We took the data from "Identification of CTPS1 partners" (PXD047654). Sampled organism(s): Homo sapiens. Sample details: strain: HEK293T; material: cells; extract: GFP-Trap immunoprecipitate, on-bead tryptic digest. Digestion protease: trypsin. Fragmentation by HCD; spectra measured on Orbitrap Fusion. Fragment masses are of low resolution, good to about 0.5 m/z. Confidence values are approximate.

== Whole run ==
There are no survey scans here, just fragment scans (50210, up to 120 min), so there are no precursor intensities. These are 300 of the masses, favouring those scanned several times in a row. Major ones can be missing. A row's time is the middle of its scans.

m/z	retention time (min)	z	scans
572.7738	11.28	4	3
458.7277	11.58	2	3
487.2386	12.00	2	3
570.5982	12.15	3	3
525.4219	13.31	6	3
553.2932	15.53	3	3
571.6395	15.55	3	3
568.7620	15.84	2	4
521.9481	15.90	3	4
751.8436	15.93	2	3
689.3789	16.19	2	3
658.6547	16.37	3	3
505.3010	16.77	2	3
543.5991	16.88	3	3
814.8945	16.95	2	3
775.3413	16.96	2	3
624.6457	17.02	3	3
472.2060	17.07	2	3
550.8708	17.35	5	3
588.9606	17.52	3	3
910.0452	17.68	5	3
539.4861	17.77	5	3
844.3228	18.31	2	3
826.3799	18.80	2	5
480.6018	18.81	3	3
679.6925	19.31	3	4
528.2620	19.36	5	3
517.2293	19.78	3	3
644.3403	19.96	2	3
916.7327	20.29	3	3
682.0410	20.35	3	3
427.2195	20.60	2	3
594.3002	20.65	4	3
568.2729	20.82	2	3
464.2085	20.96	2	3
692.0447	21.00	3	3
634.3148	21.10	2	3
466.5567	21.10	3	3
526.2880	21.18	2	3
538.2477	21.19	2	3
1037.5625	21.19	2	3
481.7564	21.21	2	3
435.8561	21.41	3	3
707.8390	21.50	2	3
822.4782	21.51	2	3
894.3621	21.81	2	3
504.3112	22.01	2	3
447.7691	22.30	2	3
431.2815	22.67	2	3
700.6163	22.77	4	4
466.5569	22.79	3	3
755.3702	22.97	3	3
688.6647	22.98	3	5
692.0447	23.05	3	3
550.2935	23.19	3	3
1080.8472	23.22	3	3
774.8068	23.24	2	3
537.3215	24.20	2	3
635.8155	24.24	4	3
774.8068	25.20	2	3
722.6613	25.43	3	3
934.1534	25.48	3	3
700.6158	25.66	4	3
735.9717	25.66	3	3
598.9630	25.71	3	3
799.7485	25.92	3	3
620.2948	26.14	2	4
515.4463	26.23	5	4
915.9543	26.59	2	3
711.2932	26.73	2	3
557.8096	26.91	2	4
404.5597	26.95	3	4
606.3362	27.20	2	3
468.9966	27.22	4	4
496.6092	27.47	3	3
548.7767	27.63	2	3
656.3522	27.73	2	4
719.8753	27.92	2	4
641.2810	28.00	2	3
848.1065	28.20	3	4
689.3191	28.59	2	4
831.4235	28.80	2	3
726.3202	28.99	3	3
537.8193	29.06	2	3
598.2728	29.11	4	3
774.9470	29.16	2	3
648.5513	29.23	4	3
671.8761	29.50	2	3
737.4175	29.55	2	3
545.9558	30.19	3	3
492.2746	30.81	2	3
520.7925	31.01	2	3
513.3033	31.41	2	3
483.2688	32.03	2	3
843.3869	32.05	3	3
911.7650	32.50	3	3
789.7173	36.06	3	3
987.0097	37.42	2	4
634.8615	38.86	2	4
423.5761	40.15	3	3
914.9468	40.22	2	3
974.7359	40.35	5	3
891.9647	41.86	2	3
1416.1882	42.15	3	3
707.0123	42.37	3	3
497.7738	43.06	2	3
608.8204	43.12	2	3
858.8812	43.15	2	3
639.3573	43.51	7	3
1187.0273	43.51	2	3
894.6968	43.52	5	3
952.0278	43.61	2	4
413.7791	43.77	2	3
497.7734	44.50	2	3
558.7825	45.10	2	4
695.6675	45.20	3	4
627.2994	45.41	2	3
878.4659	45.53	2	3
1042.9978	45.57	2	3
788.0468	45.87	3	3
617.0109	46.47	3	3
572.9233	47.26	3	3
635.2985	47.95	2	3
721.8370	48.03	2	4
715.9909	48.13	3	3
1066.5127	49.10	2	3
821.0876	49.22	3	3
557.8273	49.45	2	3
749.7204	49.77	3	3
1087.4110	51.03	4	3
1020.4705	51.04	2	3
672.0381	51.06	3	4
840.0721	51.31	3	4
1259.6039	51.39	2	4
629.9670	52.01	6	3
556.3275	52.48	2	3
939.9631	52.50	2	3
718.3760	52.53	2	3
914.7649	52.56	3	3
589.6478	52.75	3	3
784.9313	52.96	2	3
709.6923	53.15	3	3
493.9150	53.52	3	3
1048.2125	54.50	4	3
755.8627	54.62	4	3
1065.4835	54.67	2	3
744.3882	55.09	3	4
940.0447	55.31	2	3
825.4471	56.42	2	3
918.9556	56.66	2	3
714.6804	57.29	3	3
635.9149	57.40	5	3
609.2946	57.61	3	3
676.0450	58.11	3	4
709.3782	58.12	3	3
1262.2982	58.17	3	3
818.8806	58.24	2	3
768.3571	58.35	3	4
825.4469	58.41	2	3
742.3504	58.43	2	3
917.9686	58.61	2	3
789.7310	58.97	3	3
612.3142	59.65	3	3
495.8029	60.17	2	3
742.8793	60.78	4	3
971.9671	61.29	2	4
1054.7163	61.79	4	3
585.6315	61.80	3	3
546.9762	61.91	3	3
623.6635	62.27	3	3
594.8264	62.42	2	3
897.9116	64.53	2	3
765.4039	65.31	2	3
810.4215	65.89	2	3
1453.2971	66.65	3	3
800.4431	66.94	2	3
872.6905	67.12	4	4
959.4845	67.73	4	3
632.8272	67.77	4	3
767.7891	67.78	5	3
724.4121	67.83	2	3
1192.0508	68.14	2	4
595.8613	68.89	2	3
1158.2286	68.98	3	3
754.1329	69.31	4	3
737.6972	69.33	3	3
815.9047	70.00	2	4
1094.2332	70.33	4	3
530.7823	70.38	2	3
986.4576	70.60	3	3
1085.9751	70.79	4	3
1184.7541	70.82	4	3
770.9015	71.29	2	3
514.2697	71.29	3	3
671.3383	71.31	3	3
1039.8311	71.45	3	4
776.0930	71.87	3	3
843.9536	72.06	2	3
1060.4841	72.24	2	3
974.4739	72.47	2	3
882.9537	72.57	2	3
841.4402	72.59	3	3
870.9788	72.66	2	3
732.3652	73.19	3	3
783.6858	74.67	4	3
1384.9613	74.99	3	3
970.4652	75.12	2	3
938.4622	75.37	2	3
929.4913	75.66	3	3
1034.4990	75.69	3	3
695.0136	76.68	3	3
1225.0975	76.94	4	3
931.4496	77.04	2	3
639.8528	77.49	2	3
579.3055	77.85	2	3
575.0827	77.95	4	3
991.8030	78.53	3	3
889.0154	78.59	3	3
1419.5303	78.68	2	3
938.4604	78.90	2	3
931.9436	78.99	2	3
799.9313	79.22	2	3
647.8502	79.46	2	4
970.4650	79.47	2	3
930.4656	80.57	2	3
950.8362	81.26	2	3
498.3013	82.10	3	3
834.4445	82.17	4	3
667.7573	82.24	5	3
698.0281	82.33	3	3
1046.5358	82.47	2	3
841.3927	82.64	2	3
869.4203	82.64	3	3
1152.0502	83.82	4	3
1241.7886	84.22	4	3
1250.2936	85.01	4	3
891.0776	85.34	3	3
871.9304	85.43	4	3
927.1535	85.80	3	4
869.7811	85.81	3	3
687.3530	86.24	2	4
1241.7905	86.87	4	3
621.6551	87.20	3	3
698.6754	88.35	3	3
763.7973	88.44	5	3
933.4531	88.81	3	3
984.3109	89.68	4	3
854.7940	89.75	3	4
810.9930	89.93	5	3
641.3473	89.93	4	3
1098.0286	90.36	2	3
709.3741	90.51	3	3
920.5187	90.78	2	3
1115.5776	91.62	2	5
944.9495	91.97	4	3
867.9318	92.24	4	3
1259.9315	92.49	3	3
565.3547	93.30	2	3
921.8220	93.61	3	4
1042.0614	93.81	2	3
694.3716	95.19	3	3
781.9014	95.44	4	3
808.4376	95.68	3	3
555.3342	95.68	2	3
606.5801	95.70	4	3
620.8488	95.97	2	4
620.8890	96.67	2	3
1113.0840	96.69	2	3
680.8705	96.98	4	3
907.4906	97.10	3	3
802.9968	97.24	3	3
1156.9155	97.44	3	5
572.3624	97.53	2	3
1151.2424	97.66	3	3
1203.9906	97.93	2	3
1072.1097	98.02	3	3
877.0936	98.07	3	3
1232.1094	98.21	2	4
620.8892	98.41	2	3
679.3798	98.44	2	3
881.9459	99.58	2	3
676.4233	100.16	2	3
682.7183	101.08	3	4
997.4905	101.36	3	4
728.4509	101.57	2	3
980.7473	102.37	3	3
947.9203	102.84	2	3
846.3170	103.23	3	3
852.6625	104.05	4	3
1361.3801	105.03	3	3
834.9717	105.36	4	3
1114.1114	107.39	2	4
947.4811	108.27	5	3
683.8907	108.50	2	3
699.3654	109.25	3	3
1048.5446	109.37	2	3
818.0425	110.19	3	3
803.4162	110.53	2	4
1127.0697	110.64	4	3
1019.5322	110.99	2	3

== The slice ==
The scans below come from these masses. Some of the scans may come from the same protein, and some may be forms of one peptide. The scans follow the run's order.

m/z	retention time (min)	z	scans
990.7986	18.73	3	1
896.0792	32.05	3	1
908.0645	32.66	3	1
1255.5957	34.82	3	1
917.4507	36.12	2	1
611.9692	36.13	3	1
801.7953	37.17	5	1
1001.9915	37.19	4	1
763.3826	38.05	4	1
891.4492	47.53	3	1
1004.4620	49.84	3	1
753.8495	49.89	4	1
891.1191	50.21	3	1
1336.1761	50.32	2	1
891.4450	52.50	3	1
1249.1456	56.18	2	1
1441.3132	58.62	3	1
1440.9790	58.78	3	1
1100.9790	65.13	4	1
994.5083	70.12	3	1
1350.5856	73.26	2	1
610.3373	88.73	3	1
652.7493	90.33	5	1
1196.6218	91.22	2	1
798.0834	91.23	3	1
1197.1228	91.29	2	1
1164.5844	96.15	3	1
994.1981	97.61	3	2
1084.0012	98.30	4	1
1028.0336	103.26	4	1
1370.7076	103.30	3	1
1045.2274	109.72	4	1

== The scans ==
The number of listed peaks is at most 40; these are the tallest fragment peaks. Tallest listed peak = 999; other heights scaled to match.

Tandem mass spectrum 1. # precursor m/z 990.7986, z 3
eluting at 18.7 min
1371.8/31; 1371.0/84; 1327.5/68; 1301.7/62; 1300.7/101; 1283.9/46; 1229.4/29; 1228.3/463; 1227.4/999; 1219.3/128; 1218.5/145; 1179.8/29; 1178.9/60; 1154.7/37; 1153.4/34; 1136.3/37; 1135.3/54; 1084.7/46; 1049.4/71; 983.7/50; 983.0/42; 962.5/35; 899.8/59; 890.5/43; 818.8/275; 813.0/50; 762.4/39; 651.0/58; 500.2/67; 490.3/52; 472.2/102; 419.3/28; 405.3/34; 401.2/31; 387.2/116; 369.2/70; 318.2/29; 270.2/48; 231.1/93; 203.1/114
Call: MVSSLPSTADPSHQTMPANKQNGSSNQR
Estimated probability: 90%
What each peak is:
mz,ion
762.4,y7
1300.7,y12
651.0,y12^2
899.8,y16^2
1084.7,y20^2
1135.3,y21^2
1178.9,y22^2
1227.4,y23^2
818.8,y23^3
1283.9,y24^2
1327.5,y25^2
1371.0,y26^2
231.1,b2
318.2,b3
405.3,b4
387.2,b4-H2O
500.2,b5-H2O
203.1,a2
490.3,a5
1218.5,y23-H2O^2 or y23-NH3^2
1301.7,y12+i

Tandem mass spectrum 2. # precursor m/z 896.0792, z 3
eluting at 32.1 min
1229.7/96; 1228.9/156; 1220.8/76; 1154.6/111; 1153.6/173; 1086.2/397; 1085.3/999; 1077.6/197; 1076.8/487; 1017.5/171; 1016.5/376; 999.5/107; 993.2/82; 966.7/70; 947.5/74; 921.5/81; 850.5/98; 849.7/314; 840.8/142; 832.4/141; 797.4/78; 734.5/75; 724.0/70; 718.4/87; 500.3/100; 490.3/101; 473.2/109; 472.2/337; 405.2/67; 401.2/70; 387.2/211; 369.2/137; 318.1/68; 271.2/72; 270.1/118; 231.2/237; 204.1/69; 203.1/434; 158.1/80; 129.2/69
Against scan 1, the neutral mass is about 284.16 Da lighter. The peaks in common include scan 1's b2, b3 and b4. Moved by the same mass, divided by the ion's charge: scan 1's y12 to 1016.5 (y10 here), y21^2 to 993.2 (y19^2 here), y23^2 to 1085.3 (y21^2 here), y23^3 to 724.0 (y21^3 here), y26^2 to 1228.9 (y24^2 here).
Call: MVSSLPSTADPSHQTMPANKQNGSSN
Estimated probability: 90%
What each peak is:
mz,ion
734.5,y7
1016.5,y10
849.7,y16^2
993.2,y19^2
1085.3,y21^2
724.0,y21^3
1228.9,y24^2
231.2,b2
318.1,b3
405.2,b4
999.5,y10-NH3
387.2,b4-H2O
500.3,b5-H2O
203.1,a2
490.3,a5
1017.5,y10+i

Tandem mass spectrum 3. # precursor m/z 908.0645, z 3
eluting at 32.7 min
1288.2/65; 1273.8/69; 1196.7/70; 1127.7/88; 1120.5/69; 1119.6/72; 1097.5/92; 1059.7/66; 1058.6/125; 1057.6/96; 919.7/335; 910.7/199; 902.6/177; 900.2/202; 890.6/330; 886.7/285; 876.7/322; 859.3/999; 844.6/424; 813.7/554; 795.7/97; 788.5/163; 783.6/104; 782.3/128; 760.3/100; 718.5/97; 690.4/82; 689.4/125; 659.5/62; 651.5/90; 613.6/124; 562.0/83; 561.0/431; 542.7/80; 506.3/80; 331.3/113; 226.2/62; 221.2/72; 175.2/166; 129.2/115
Call: FTGSFDDDPDPHRDPYGEEVDRR
Estimated probability: 90%
What each peak is:
mz,ion
175.2,y1
331.3,y2
561.0,y9^2
813.7,y13^2
542.7,y13^3
919.7,y15^2
613.6,y15^3
1288.2,y22^2
859.3,y22^3
1097.5,b10
1196.7,b21^2
910.7,y15-H2O^2
221.2,a2

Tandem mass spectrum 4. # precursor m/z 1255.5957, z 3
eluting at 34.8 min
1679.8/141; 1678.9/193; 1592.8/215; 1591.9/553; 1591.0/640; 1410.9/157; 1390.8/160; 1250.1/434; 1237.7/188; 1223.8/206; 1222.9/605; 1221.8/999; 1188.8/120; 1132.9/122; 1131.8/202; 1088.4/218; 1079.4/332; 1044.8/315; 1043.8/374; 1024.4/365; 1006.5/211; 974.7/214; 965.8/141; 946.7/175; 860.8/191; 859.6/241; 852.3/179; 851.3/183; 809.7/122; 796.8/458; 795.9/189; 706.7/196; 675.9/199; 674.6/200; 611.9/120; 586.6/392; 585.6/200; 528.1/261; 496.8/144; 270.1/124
Call: NRNAAFGQSGGAGSDSNSPGNVQPNSAPSVESHPVLEK with an M+1 precursor
Estimated probability: 75%
Lower-ranked matches: NRNAAFGQSGGAGSDSN[+0.9840]SPGNVQPNSAPSVESHPVLEK (prob. 15%)
A deamidated peptide is hard to tell from a heavier isotope of the unmodified one.
What each peak is (best match):
mz,ion
585.6,y5
809.7,y7
1221.8,y11
1591.0,y15
1043.8,y20^2
674.6,b6
859.6,b8
946.7,b9
1131.8,b12
1188.8,b13
1390.8,b15
1678.9,b18
1132.9,b12+i
1222.9,y11+i
1679.8,b18+i

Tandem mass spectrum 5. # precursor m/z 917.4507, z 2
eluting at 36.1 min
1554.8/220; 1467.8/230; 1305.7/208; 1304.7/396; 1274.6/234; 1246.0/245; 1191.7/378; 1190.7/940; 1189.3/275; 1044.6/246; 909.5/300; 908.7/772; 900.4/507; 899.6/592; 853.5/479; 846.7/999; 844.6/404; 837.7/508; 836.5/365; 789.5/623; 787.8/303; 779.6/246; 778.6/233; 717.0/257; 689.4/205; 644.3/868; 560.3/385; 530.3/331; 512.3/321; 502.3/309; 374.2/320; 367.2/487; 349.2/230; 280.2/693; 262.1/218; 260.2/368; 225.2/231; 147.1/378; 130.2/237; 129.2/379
Call: AAHSYNPKEFEWNLK
Estimated probability: 99%
What each peak is:
mz,ion
147.1,y1
260.2,y2
374.2,y3
560.3,y4
689.4,y5
836.5,y6
1190.7,y9
1304.7,y10
1467.8,y11
1554.8,y12
846.7,y13^2
280.2,b3
367.2,b4
530.3,b5
644.3,b6
1274.6,b11
844.6,b14^2
129.2,y1-H2O
262.1,b3-H2O
349.2,b4-H2O
512.3,b5-H2O
502.3,a5
908.7,parent-H2O^2
1191.7,y9+i
1305.7,y10+i

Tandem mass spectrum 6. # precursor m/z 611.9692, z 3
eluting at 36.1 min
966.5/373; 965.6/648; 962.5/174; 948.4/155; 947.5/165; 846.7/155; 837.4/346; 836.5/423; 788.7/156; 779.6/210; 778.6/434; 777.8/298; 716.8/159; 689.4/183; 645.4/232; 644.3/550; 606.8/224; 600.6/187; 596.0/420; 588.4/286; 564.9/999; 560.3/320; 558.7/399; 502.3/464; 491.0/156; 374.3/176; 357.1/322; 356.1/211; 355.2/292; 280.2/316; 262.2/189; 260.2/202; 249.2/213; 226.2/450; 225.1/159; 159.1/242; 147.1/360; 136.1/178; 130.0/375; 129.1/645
The same neutral mass as scan 5, in a different charge state and at about the same time. Shared peaks include scan 5's b6, y1, y2, y3, y4, y5, y6 and y13^2.
Call: AAHSYNPKEFEWNLK
Estimated probability: 99%
What each peak is:
mz,ion
147.1,y1
260.2,y2
374.3,y3
560.3,y4
689.4,y5
836.5,y6
965.6,y7
596.0,y9^2
777.8,y12^2
846.7,y13^2
588.4,y14^3
280.2,b3
644.3,b6
129.1,y1-H2O
947.5,y7-H2O
262.2,b3-H2O
136.1,imm. Y
159.1,imm. W
645.4,b6+i
966.5,y7+i

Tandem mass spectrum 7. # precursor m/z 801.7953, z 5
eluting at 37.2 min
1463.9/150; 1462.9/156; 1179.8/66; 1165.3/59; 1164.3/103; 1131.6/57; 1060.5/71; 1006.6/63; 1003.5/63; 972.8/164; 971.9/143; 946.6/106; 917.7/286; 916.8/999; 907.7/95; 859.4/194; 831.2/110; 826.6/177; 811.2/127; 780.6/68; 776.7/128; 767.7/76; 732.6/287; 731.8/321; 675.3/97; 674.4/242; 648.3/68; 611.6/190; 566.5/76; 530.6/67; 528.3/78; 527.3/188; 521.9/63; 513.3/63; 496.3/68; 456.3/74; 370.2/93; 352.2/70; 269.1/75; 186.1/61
Call: NRNAAFGQSGGAGSDSNSPGNVQPNSAPSVESHPVLEKLK
Estimated probability: 90%
What each peak is:
mz,ion
826.6,y7
1179.8,y10
1462.9,y13
731.8,y13^2
767.7,y14^2
811.2,y15^2
1164.3,y22^2
776.7,y22^3
456.3,b4
527.3,b5
674.4,b6
859.4,b8
946.6,b9
1003.5,b10
1060.5,b11
1131.6,b12
566.5,b12^2
916.8,b20^2 or y17^2
528.3,b5+i
675.3,b6+i
1463.9,y13+i

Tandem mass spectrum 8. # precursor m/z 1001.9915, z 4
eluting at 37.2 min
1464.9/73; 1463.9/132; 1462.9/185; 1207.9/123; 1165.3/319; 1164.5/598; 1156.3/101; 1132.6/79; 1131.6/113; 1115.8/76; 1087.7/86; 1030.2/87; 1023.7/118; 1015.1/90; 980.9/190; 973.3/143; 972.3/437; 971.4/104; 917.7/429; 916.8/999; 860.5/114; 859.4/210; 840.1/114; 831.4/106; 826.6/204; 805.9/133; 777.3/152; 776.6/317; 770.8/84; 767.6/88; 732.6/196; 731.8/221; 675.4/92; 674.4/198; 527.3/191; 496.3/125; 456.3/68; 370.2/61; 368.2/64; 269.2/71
Same neutral mass as scan 7, in a different charge state and at about the same time. Recurring here: scan 7's b6, b8, b12, y7, y13, y14^2, y22^2 and y22^3.
Call: NRNAAFGQSGGAGSDSNSPGNVQPNSAPSVESHPVLEKLK
Estimated probability: 90%
What each peak is:
mz,ion
826.6,y7
1462.9,y13
767.6,y14^2
980.9,y18^2
1030.2,y19^2
1115.8,y21^2
1164.5,y22^2
776.6,y22^3
456.3,b4
527.3,b5
674.4,b6
859.4,b8
1131.6,b12
840.1,b18^2
1023.7,b22^2
368.2,b3-NH3
916.8,b20^2 or y17^2
1207.9,y23^2 or y37^3
675.4,b6+i
860.5,b8+i
1132.6,b12+i
1463.9,y13+i

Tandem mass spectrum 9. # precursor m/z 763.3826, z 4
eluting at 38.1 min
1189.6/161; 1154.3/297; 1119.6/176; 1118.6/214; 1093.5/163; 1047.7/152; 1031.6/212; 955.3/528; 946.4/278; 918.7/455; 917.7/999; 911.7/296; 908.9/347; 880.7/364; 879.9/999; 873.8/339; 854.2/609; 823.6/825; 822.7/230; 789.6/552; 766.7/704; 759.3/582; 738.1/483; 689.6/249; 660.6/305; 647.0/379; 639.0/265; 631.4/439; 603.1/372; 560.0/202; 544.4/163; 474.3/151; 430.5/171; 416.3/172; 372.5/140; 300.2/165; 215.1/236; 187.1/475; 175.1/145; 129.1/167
Call: DVIEEHGPSEKAINGPTSASGDDISKLQR
Estimated probability: 99%
What each peak is:
mz,ion
175.1,y1
416.3,y3
544.4,y4
631.4,y5
1031.6,y9
1118.6,y10
560.0,y10^2
1189.6,y11
639.0,y12^2
689.6,y13^2
738.1,y14^2
766.7,y15^2
823.6,y16^2
879.9,y17^2
822.7,y24^3
215.1,b2
1093.5,b10
647.0,b12^2
1154.3,b23^2
187.1,a2
300.2,a3
430.5,y7^2 or b8-H2O^2
946.4,b9-H2O or y27^3
759.3,parent-H2O^4
1119.6,y10+i

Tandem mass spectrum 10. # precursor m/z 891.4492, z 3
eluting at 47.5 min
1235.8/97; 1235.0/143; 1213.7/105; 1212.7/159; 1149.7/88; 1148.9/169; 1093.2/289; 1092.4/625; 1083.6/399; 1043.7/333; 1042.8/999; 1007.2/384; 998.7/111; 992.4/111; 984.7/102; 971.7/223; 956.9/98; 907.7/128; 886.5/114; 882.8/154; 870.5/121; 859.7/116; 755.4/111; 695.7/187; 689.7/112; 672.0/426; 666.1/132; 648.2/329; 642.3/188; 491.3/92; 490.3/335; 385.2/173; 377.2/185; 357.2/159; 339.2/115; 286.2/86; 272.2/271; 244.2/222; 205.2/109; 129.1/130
Call: TPGEEKINTLKEENTQEAAVLN[+0.9840]GVS
Estimated probability: 75%
Lower-ranked matches: TPGEEKIN[+0.9840]TLKEENTQEAAVLNGVS (prob. 5%)
Localization is not certain.
What each peak is (best match):
mz,ion
205.2,y2
377.2,y4
490.3,y5
385.2,b4
642.3,b6
755.4,b7
1083.6,b10
971.7,b17^2
648.2,b17^3
1007.2,b18^2
672.0,b18^3
1042.8,b19^2
695.7,b19^3
1092.4,b20^2
1148.9,b21^2
1235.0,b23^2
244.2,y3-H2O
357.2,a4
491.3,y5+i

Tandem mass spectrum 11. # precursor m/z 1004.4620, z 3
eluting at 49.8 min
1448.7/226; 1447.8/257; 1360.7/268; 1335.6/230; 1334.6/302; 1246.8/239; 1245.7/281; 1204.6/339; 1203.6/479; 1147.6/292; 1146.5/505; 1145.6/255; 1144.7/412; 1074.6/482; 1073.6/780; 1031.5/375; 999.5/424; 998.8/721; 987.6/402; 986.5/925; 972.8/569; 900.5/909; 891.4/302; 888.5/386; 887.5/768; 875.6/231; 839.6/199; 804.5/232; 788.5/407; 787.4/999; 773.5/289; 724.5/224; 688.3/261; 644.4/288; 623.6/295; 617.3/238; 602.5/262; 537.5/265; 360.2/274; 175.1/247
Call: RTDEDAVLMDGMTESDTASVNENGLGKR
Estimated probability: 99%
What each peak is:
mz,ion
175.1,y1
360.2,y3
644.4,y6
773.5,y7
887.5,y8
986.5,y9
1073.6,y10
537.5,y10^2
1144.7,y11
1245.7,y12
623.6,y12^2
1360.7,y13
1447.8,y14
724.5,y14^2
839.6,y16^2
617.3,b5
688.3,b6
787.4,b7
900.5,b8
1031.5,b9
1146.5,b10
1203.6,b11
602.5,b11^2
1334.6,b12
998.8,parent-H2O^3
788.5,b7+i
888.5,y8+i
987.6,y9+i
1074.6,y10+i
1145.6,y11+i
1147.6,b10+i
1204.6,b11+i
1246.8,y12+i
1335.6,b12+i
1448.7,y14+i

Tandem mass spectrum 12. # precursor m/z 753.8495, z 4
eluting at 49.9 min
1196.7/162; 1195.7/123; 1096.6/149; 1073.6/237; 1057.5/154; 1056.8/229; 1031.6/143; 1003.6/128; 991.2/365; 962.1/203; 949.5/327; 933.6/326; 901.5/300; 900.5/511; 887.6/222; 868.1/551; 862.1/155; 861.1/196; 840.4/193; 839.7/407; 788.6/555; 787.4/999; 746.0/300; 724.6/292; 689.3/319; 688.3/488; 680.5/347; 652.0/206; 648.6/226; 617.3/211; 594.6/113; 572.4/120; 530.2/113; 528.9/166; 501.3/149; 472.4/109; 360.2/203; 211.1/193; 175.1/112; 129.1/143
Call: RTDEDAVLMDGMTESDTASVNENGLGKR with an M+1 precursor
Estimated probability: 99%
What each peak is:
mz,ion
175.1,y1
360.2,y3
887.6,y8
1073.6,y10
724.6,y14^2
839.7,y16^2
933.6,y18^2
991.2,y19^2
1056.8,y20^2
617.3,b5
688.3,b6
787.4,b7
900.5,b8
1031.6,b9
129.1,a1
788.6,b7+i
901.5,b8+i

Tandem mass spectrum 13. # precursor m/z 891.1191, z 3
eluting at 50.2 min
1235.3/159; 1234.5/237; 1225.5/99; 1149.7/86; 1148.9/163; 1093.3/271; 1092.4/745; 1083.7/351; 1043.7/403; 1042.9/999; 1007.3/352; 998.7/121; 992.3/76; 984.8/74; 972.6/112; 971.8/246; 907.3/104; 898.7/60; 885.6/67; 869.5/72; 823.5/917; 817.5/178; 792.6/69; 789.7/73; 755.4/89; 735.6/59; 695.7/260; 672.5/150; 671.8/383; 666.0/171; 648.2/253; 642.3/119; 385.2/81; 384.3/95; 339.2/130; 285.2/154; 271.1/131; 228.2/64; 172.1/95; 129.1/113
Call: TPGEEKINTLKEENTQEAAVLNGVS
Estimated probability: 99%
What each peak is:
mz,ion
642.3,b6
755.4,b7
869.5,b8
1083.7,b10
735.6,b13^2
792.6,b14^2
907.3,b16^2
971.8,b17^2
648.2,b17^3
1007.3,b18^2
671.8,b18^3
1042.9,b19^2
695.7,b19^3
1092.4,b20^2
1148.9,b21^2
1234.5,b23^2
823.5,b23^3
228.2,a3
1225.5,b23-H2O^2 or b23-NH3^2

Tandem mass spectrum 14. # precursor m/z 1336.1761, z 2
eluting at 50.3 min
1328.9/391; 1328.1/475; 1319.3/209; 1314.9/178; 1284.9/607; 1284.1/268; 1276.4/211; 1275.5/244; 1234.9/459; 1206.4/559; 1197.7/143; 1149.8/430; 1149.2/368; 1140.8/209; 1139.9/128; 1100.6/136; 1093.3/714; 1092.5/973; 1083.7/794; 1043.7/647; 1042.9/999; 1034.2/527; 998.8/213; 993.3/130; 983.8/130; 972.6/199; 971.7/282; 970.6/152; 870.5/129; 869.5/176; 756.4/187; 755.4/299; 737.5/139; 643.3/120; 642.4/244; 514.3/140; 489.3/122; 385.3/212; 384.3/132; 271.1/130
The same neutral mass as scan 13, in a different charge state and at about the same time. Recurring here: scan 13's b6, b7, b8, b10, b17^2, b19^2 and b20^2.
Call: TPGEEKINTLKEENTQEAAVLNGVS
Estimated probability: 90%
What each peak is:
mz,ion
489.3,y5
385.3,b4
514.3,b5
642.4,b6
755.4,b7
869.5,b8
970.6,b9
1083.7,b10
971.7,b17^2
1042.9,b19^2
1092.5,b20^2
737.5,b7-H2O
1328.1,parent-NH3^2
643.3,b6+i
756.4,b7+i

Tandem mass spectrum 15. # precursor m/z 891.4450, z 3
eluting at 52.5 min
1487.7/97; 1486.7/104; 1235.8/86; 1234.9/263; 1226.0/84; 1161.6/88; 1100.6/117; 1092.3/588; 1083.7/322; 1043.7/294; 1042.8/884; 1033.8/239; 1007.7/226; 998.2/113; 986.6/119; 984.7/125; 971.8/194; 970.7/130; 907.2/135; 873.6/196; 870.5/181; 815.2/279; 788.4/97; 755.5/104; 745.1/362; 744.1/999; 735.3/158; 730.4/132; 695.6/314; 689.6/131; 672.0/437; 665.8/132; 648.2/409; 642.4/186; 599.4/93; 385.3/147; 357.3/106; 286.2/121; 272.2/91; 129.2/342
Call: TPGEEKINTLKEEN[+0.9840]TQEAAVLNGVS
Estimated probability: 45%
Lower-ranked matches: TPGEEKINTLKEENTQ[+0.9840]EAAVLNGVS (prob. 30%); TPGEEKINTLKEENTQEAAVLN[+0.9840]GVS (prob. 10%)
Localization is not certain.
What each peak is (best match):
mz,ion
730.4,y8
385.3,b4
642.4,b6
755.5,b7
970.7,b9
1083.7,b10
735.3,b13^2
1007.7,b18^2
1042.8,b19^2
1092.3,b20^2
1234.9,b23^2
1226.0,b23-H2O^2
357.3,a4

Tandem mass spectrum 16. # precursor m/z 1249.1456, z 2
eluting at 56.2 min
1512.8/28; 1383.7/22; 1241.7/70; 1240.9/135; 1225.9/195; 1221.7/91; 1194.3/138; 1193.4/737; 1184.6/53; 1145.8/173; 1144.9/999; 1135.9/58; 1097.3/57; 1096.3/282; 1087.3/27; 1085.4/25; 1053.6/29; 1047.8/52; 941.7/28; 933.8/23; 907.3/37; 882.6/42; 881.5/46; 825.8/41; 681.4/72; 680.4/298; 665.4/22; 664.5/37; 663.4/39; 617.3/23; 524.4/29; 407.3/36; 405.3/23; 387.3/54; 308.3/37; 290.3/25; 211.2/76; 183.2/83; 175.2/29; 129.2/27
Call: LPPPPDIKKEISEGDEVEVYSR
Estimated probability: 90%
What each peak is:
mz,ion
175.2,y1
524.4,y4
881.5,y7
1053.6,y9
211.2,b2
308.3,b3
405.3,b4
617.3,b6
407.3,y3-H2O
290.3,b3-H2O
387.3,b4-H2O
183.2,a2

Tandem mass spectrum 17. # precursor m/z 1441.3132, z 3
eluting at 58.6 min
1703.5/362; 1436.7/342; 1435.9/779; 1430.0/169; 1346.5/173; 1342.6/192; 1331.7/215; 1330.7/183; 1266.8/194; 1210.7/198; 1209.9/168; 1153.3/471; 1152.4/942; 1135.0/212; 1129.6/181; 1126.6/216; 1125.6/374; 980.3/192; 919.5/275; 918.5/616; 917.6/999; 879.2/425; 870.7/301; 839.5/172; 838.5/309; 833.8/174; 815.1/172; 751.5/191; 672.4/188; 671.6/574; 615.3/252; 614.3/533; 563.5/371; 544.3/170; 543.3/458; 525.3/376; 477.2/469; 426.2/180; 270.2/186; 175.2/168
Call: SSISSVLKDPDSNPYSLLDNTESDQ[+0.9840]TADTDASESHHSTNR
Estimated probability: 30%
Lower-ranked matches: SSISSVLKDPDSNPYSLLDN[+0.9840]TESDQTADTDASESHHSTNR (prob. 5%); SSISSVLKDPDSNPYSLLDNTESDQTADTDASESHHSTN[+0.9840]R (prob. 5%)
Localization is not certain.
What each peak is (best match):
mz,ion
477.2,y4
614.3,y5
751.5,y6
838.5,y7
1125.6,y10
563.5,y10^2
671.6,y12^2
815.1,y15^2
1152.4,y21^2
1209.9,y22^2
1266.8,y23^2
1703.5,y31^2
917.6,b9
1129.6,b11
1330.7,b13
270.2,b3-H2O
543.3,b6-H2O
175.2,y1 or b2
544.3,b6-H2O+i
615.3,y5+i
918.5,b9+i
1126.6,y10+i

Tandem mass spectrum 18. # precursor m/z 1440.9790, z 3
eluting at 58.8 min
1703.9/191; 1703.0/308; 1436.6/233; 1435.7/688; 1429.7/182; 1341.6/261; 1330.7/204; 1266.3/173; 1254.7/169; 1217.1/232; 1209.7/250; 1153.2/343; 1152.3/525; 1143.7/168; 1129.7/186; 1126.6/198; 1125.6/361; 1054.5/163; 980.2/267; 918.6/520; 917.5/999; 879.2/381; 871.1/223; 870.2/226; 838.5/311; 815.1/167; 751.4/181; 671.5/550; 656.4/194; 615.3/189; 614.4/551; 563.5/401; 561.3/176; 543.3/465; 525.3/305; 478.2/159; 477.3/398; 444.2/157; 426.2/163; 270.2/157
Call: SSISSVLKDPDSNPYSLLDNTESDQTADTDASESHHSTNR
Estimated probability: 90%
What each peak is:
mz,ion
477.3,y4
614.4,y5
751.4,y6
838.5,y7
1054.5,y9
1125.6,y10
563.5,y10^2
1341.6,y12
671.5,y12^2
815.1,y15^2
879.2,y16^2
980.2,y18^2
1152.3,y21^2
1209.7,y22^2
1266.3,y23^2
1703.0,y31^2
1254.7,y34^3
561.3,b6
917.5,b9
1129.7,b11
1330.7,b13
270.2,b3-H2O
444.2,b5-H2O
543.3,b6-H2O
656.4,b7-H2O
478.2,y4+i
615.3,y5+i
918.6,b9+i
1126.6,y10+i

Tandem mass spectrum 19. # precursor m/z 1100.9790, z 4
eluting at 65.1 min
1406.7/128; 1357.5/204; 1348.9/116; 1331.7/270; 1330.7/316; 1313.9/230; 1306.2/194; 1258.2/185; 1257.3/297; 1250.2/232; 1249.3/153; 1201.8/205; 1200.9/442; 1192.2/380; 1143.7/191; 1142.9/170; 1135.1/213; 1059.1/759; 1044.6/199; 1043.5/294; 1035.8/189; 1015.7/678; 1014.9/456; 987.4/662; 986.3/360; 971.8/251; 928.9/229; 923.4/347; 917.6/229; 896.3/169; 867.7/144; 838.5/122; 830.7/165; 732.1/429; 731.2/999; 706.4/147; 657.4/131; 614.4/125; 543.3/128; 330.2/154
Call: SSISSVLKDPDSNPYSLLDNTESDQTADTDAS[+79.9663]ESHHSTNR
Estimated probability: 20%
Lower-ranked matches: SSISSVLKDPDSNPYSLLDNTES[+79.9663]DQTADTDASESHHSTNR (prob. 20%); SSISSVLKDPDSNPYSLLDNTESDQTADTDASES[+79.9663]HHSTNR (prob. 15%); SSISSVLKDPDSNPYSLLDNT[+79.9663]ESDQTADTDASESHHSTNR (prob. 10%)
Localization is not certain.
What each peak is (best match):
mz,ion
614.4,y5
838.5,y7
1135.1,y20^2
1192.2,y21^2
1306.2,y23^2
917.6,b9
1014.9,b10
1330.7,b13
896.3,b17^2
1035.8,y19-H3PO4^2
1257.3,y23-H3PO4^2
1357.5,y25-H3PO4^2
543.3,b6-H2O
1200.9,y32^3 or y22-H3PO4^2
1313.9,y24-H3PO4^2 or b13-NH3
1331.7,b13+i

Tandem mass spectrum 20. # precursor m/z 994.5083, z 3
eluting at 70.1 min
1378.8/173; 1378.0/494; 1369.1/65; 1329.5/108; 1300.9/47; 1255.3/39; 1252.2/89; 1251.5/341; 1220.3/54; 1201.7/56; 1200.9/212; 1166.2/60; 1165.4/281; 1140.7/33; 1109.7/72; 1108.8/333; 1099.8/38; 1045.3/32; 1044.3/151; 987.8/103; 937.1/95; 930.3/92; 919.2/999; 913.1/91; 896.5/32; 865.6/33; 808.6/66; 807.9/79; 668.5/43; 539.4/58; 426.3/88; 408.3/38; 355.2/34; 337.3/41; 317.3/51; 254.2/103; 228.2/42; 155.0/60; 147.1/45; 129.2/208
Call: KVPGVTAIELDEDTGTFRIYGESADAVK
Estimated probability: 99%
What each peak is:
mz,ion
147.1,y1
317.3,y3
807.9,y15^2
865.6,y16^2
930.3,y17^2
987.8,y18^2
1044.3,y19^2
1108.8,y20^2
1165.4,y21^2
1200.9,y22^2
1251.5,y23^2
1300.9,y24^2
1329.5,y25^2
1378.0,y26^2
919.2,y26^3
129.2,y1-H2O
913.1,b26^3 or y26-H2O^3

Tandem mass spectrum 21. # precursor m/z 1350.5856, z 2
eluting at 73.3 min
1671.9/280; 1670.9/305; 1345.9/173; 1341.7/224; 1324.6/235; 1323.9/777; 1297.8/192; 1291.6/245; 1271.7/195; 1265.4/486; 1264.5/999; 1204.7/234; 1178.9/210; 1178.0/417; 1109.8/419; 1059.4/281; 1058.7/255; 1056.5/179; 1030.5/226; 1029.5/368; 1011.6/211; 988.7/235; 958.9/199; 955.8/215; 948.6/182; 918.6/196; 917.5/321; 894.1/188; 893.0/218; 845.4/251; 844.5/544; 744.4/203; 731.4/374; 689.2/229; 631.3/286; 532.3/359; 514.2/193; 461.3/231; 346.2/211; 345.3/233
Call: TDEDAVLMDGMTESDTASVNENGLGK with an M+1 precursor
Estimated probability: 90%
What each peak is:
mz,ion
731.4,y7
917.5,y9
988.7,y10
1204.7,y12
1291.6,y13
1178.0,y23^2
346.2,b3
461.3,b4
532.3,b5
631.3,b6
744.4,b7
514.2,b5-H2O
1029.5,b10-H2O
918.6,y9+i
1030.5,b10-H2O+i

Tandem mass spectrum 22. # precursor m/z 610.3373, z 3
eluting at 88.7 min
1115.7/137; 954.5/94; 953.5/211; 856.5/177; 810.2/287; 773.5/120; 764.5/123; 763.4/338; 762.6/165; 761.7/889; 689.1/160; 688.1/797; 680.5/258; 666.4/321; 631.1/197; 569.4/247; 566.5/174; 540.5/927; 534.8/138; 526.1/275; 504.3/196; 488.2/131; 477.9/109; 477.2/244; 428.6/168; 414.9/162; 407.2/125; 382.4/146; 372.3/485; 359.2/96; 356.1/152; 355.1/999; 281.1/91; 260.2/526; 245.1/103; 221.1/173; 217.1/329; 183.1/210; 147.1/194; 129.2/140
Call: [-17.0265]-QVPFNEVRLPPPPDIK
Estimated probability: 99%
What each peak is:
mz,ion
147.1,y1
260.2,y2
569.4,y5
666.4,y6
763.4,y7
382.4,y7^2
566.5,y10^2
688.1,y12^2
761.7,y13^2
810.2,y14^2
540.5,y14^3
953.5,b8
477.2,b8^2
129.2,y1-H2O
183.1,a2
631.1,y11^2 or b11^2
764.5,y7+i
954.5,b8+i

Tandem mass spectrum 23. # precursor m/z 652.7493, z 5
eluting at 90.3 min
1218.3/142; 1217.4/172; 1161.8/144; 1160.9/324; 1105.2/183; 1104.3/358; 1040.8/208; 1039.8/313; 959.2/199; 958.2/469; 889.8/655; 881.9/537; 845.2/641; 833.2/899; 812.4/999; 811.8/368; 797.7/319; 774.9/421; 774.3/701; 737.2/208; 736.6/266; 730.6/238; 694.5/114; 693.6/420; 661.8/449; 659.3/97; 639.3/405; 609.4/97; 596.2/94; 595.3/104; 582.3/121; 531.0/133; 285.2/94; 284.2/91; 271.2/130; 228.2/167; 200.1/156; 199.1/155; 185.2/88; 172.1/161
Call: ESIGNVQVLLEYHIAYLKEVEQLRMER
Estimated probability: 90%
What each peak is:
mz,ion
531.0,y8^2
595.3,y9^2
659.3,y10^2
833.2,y13^2
889.8,y14^2
958.2,y15^2
639.3,y15^3
1039.8,y16^2
693.6,y16^3
1104.3,y17^2
736.6,y17^3
1160.9,y18^2
774.3,y18^3
1217.4,y19^2
811.8,y19^3
845.2,y20^3
199.1,b2-H2O
582.3,b6-H2O

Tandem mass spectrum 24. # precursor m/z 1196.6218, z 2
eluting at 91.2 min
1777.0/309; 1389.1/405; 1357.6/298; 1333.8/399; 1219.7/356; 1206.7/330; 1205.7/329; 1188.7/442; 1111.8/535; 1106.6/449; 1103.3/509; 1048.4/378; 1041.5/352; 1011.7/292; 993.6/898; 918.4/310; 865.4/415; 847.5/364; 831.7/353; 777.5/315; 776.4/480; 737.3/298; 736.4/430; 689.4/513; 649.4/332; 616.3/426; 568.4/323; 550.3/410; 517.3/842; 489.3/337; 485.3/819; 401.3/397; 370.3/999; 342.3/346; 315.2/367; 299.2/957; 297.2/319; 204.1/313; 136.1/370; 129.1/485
Call: AVQAFVDGSAIQVLKEWNMTGK
Estimated probability: 99%
What each peak is:
mz,ion
204.1,y2
550.3,y5
736.4,y6
865.4,y7
993.6,y8
1106.6,y9
1205.7,y10
1333.8,y11
831.7,y15^2
1777.0,y16
1011.7,y18^2
1111.8,y20^2
299.2,b3
370.3,b4
517.3,b5
616.3,b6
129.1,y1-H2O
342.3,a4
489.3,a5

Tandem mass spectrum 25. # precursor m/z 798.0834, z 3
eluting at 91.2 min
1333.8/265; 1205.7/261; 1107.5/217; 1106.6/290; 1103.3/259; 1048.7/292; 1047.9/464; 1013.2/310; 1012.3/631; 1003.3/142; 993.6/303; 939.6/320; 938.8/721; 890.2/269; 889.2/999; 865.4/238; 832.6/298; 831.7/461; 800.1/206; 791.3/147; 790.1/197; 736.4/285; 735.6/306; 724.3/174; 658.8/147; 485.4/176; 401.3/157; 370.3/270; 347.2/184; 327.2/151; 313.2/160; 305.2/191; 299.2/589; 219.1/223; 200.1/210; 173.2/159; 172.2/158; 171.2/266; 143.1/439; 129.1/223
Same neutral mass as scan 24, at another charge and at about the same time. Shared peaks include that scan's b4, y6, y7, y8, y9, y10, y11 and y15^2.
Call: AVQAFVDGSAIQVLKEWNMTGK
Estimated probability: 99%
What each peak is:
mz,ion
305.2,y3
736.4,y6
865.4,y7
993.6,y8
1106.6,y9
1205.7,y10
1333.8,y11
724.3,y12^2
831.7,y15^2
889.2,y16^2
938.8,y17^2
1012.3,y18^2
1047.9,y19^2
171.2,b2
299.2,b3
370.3,b4
129.1,y1-H2O
143.1,a2
1107.5,y9+i

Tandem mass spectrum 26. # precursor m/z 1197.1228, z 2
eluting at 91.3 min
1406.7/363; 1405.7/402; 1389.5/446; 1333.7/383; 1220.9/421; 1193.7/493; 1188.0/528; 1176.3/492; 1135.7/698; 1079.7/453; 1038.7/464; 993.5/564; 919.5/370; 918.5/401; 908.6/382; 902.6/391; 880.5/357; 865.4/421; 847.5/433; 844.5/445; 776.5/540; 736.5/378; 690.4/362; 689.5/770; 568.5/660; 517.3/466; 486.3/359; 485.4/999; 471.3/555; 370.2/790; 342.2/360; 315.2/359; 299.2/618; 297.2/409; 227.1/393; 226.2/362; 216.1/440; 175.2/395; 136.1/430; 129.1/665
Call: AVQAFVDGSAIQVLKEWNMTGK with an M+1 precursor
Estimated probability: 90%
What each peak is:
mz,ion
736.5,y6
865.4,y7
993.5,y8
1333.7,y11
299.2,b3
370.2,b4
517.3,b5
129.1,y1-H2O
918.5,a10
1188.0,parent-H2O^2

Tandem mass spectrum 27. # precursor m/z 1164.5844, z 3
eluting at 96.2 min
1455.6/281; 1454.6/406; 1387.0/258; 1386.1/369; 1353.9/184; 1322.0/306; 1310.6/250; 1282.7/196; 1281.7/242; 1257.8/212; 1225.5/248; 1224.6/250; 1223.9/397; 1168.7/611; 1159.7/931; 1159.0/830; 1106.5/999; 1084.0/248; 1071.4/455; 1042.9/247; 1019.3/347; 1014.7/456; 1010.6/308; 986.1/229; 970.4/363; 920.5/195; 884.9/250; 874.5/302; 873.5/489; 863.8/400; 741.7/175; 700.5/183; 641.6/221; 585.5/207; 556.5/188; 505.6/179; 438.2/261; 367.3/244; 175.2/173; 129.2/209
Call: [-17.0265]-QLAAAFHEEFVVREDLMGLAIGTHGSNIQQAR
Estimated probability: 90%
What each peak is:
mz,ion
175.2,y1
873.5,y8
1010.6,y9
556.5,y10^2
1168.7,y11
1281.7,y12
641.6,y12^2
1386.1,y25^2
1454.6,y26^2
1019.3,y27^3
1042.9,y28^3
367.3,b4
438.2,b5
585.5,b6
741.7,b13^2
863.8,b15^2
1106.5,b20^2
1310.6,b24^2
1084.0,y20^2 or y30-H2O^3
1159.0,parent-H2O^3
874.5,y8+i
1282.7,y12+i

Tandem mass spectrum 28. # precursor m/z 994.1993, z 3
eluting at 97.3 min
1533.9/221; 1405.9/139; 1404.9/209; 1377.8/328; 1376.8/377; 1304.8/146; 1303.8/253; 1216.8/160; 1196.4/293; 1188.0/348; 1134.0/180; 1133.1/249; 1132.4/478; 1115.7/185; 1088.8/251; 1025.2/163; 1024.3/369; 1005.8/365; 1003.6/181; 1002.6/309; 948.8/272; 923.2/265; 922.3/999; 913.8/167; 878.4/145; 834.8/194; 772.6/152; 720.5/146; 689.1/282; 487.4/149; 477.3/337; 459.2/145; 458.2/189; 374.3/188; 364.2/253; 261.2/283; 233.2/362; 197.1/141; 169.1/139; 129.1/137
Call: IFTDLQSEGFPVIETSTLTEEGVIKVK
Estimated probability: 99%
What each peak is:
mz,ion
374.3,y3
487.4,y4
772.6,y7
1002.6,y9
1115.7,y10
1216.8,y11
1303.8,y12
1404.9,y13
1533.9,y14
922.3,y17^2
1024.3,y19^2
1088.8,y20^2
1132.4,y21^2
1196.4,y22^2
261.2,b2
477.3,b4
129.1,y1-H2O
233.2,a2
1003.6,y9+i
1304.8,y12+i
1405.9,y13+i

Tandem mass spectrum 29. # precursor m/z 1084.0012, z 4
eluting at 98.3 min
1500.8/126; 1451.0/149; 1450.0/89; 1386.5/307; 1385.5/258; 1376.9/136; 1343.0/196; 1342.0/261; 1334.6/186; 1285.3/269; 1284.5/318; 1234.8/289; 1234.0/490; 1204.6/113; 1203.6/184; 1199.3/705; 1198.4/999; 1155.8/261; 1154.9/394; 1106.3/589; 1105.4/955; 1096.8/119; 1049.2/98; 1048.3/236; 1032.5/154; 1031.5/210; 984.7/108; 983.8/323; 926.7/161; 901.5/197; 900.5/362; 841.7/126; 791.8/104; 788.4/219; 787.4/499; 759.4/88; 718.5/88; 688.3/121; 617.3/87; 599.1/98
Call: RTDEDAVLMDGMTESDTASVNENGLVTVADYISRAESQSR
Estimated probability: 99%
What each peak is:
mz,ion
599.1,y10^2
791.8,y14^2
841.7,y15^2
926.7,y17^2
983.8,y18^2
1048.3,y19^2
1105.4,y20^2
1154.9,y21^2
1198.4,y22^2
1234.0,y23^2
1284.5,y24^2
1342.0,y25^2
1385.5,y26^2
1450.0,y27^2
617.3,b5
688.3,b6
787.4,b7
900.5,b8
1031.5,b9
1203.6,b11
1334.6,b12
718.5,b13^2
759.4,a7
788.4,b7+i
901.5,b8+i
1032.5,b9+i
1204.6,b11+i

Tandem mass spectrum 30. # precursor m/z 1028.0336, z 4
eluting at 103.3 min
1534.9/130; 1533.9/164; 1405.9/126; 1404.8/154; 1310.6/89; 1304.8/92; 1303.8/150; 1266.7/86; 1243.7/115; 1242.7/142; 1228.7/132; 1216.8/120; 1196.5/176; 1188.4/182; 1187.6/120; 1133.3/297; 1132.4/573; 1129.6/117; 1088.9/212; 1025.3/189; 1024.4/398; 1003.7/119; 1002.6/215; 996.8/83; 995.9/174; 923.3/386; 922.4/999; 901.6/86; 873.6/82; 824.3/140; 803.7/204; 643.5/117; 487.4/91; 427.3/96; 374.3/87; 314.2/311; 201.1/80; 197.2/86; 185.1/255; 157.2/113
Against scan 28, the neutral mass is about 1128.53 Da heavier. Recurring here: scan 28's y12, y13, y14, y17^2, y19^2, y20^2, y21^2 and y22^2.
Call: IAELSEDDQKIFTDLQSEGFPVIETSTLTEEGVIKVK
Estimated probability: 99%
What each peak is:
mz,ion
374.3,y3
487.4,y4
643.5,y6
901.6,y8
1002.6,y9
1216.8,y11
1303.8,y12
1404.8,y13
1533.9,y14
922.4,y17^2
995.9,y18^2
1024.4,y19^2
1088.9,y20^2
1132.4,y21^2
1196.5,y22^2
1310.6,y24^2
1228.7,y33^3
185.1,b2
314.2,b3
427.3,b4
1129.6,b10
1242.7,b11
803.7,b14^2
157.2,a2
873.6,y16^2 or b8
1003.7,y9+i
1243.7,b11+i
1304.8,y12+i
1405.9,y13+i
1534.9,y14+i

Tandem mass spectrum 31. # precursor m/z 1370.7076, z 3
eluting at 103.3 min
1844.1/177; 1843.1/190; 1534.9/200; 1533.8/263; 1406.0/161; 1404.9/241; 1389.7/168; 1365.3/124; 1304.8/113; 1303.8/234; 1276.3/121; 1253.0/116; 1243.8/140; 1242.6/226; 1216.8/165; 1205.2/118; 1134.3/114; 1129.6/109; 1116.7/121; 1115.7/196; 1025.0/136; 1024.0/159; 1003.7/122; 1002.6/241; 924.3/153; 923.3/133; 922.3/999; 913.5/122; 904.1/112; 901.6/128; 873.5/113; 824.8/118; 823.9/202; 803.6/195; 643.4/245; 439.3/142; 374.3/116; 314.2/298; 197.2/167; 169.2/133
Call: IAELSEDDQKIFTDLQSEGFPVIETSTLTEEGVIKVK with an M+1 precursor
Estimated probability: 98%
What each peak is:
mz,ion
374.3,y3
901.6,y8
1002.6,y9
1115.7,y10
1216.8,y11
1303.8,y12
1404.9,y13
1533.8,y14
1843.1,y17
922.3,y17^2
1024.0,y19^2
1253.0,y23^2
314.2,b3
643.4,b6
873.5,b8
1129.6,b10
1242.6,b11
1389.7,b12
803.6,b14^2
924.3,b16^2
1134.3,b20^2
1003.7,y9+i
1116.7,y10+i
1304.8,y12+i
1406.0,y13+i
1534.9,y14+i
1844.1,y17+i

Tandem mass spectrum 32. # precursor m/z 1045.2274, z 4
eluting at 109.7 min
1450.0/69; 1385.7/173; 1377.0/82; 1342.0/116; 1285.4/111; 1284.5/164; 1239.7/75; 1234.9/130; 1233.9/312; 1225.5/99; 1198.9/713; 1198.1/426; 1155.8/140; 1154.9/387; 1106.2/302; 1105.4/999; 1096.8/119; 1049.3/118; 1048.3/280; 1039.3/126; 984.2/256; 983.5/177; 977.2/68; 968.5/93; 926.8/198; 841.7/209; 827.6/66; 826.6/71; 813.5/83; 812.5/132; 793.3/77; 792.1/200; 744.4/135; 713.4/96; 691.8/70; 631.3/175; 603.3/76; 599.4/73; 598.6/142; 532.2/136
Call: TDEDAVLMDGMTESDTASVNENGLVTVADYISRAESQSR with an M+1 precursor
Estimated probability: 65%
Lower-ranked matches: TDEDAVLMDGMTESDTASVNEN[+0.9840]GLVTVADYISRAESQSR (prob. 25%); TDEDAVLMDGMTESDTASVN[+0.9840]ENGLVTVADYISRAESQSR (prob. 5%)
A deamidated peptide is hard to tell from a heavier isotope of the unmodified one.
What each peak is (best match):
mz,ion
691.8,y12^2
792.1,y14^2
841.7,y15^2
926.8,y17^2
983.5,y18^2
1048.3,y19^2
1105.4,y20^2
1154.9,y21^2
1198.1,y22^2
1233.9,y23^2
1284.5,y24^2
1342.0,y25^2
1385.7,y26^2
1450.0,y27^2
532.2,b5
631.3,b6
744.4,b7
1039.3,y19-H2O^2
603.3,a6

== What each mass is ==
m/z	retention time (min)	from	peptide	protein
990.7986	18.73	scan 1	MVSSLPSTADPSHQTMPANKQNGSSNQR	SPATS2L
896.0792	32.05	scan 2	MVSSLPSTADPSHQTMPANKQNGSSN	SPATS2L
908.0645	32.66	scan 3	FTGSFDDDPDPHRDPYGEEVDRR	SEC16A
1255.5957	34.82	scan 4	NRNAAFGQSGGAGSDSNSPGNVQPNSAPSVESHPVLEK with an M+1 precursor (uncertain)	YTHDF1
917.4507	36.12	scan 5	AAHSYNPKEFEWNLK	YTHDF1
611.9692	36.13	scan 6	AAHSYNPKEFEWNLK	YTHDF1
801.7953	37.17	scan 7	NRNAAFGQSGGAGSDSNSPGNVQPNSAPSVESHPVLEKLK	YTHDF1
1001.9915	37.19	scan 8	NRNAAFGQSGGAGSDSNSPGNVQPNSAPSVESHPVLEKLK	YTHDF1
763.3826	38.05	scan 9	DVIEEHGPSEKAINGPTSASGDDISKLQR	FXR1
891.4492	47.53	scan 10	TPGEEKINTLKEENTQEAAVLN[+0.9840]GVS (site uncertain)	FXR1
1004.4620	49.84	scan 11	RTDEDAVLMDGMTESDTASVNENGLGKR	a variant or close relative of FXR1
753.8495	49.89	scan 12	RTDEDAVLMDGMTESDTASVNENGLGKR with an M+1 precursor	a variant or close relative of FXR1
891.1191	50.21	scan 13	TPGEEKINTLKEENTQEAAVLNGVS	FXR1
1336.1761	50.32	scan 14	TPGEEKINTLKEENTQEAAVLNGVS	FXR1
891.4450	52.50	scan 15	TPGEEKINTLKEEN[+0.9840]TQEAAVLNGVS (site uncertain)	FXR1
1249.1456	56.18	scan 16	LPPPPDIKKEISEGDEVEVYSR	FXR1
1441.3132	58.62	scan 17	SSISSVLKDPDSNPYSLLDNTESDQ[+0.9840]TADTDASESHHSTNR (only a guess)	FXR1, if the peptide is right
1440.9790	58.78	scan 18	SSISSVLKDPDSNPYSLLDNTESDQTADTDASESHHSTNR	FXR1
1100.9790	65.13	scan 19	SSISSVLKDPDSNPYSLLDNTESDQTADTDAS[+79.9663]ESHHSTNR (only a guess)	FXR1, if the peptide is right
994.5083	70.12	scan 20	KVPGVTAIELDEDTGTFRIYGESADAVK	FXR1
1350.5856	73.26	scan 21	TDEDAVLMDGMTESDTASVNENGLGK with an M+1 precursor	a variant or close relative of FXR1
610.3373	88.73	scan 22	[-17.0265]-QVPFNEVRLPPPPDIK	FXR1
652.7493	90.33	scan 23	ESIGNVQVLLEYHIAYLKEVEQLRMER	FXR1
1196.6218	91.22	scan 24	AVQAFVDGSAIQVLKEWNMTGK	SPATS2L
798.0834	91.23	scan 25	AVQAFVDGSAIQVLKEWNMTGK	SPATS2L
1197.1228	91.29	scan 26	AVQAFVDGSAIQVLKEWNMTGK with an M+1 precursor	SPATS2L
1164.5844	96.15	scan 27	[-17.0265]-QLAAAFHEEFVVREDLMGLAIGTHGSNIQQAR	FXR1
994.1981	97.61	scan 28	IFTDLQSEGFPVIETSTLTEEGVIKVK	GTPBP4
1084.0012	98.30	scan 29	RTDEDAVLMDGMTESDTASVNENGLVTVADYISRAESQSR	FXR1
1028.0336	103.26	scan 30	IAELSEDDQKIFTDLQSEGFPVIETSTLTEEGVIKVK	GTPBP4
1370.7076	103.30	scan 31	IAELSEDDQKIFTDLQSEGFPVIETSTLTEEGVIKVK with an M+1 precursor	GTPBP4
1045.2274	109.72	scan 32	TDEDAVLMDGMTESDTASVNENGLVTVADYISRAESQSR with an M+1 precursor (uncertain)	FXR1

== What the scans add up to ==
- Scans 1, 2, 24, 25 and 26: 3 peptides of SPATS2-like protein (SPATS2L, Q9NUQ6). These scans cover residues 43-64 and 407-434 of its 558 residues.
- Scans 4, 5, 6, 7 and 8: 3 peptides of YTH domain-containing family protein 1 (YTHDF1, Q9BYJ9). These scans cover residues 333-387 of its 559 residues.
- Scans 9, 10, 11, 12, 13, 14, 15, 16, 18, 20, 21, 22, 23, 27, 29 and 32: 12 peptides of RNA-binding protein FXR1 (FXR1, P51114) or of its close relatives. Scans 17 and 19 may belong here too.
- Scans 28, 30 and 31: 2 peptides of GTP-binding protein 4 (GTPBP4, Q9BZE4). These scans cover residues 296-332 of its 634 residues.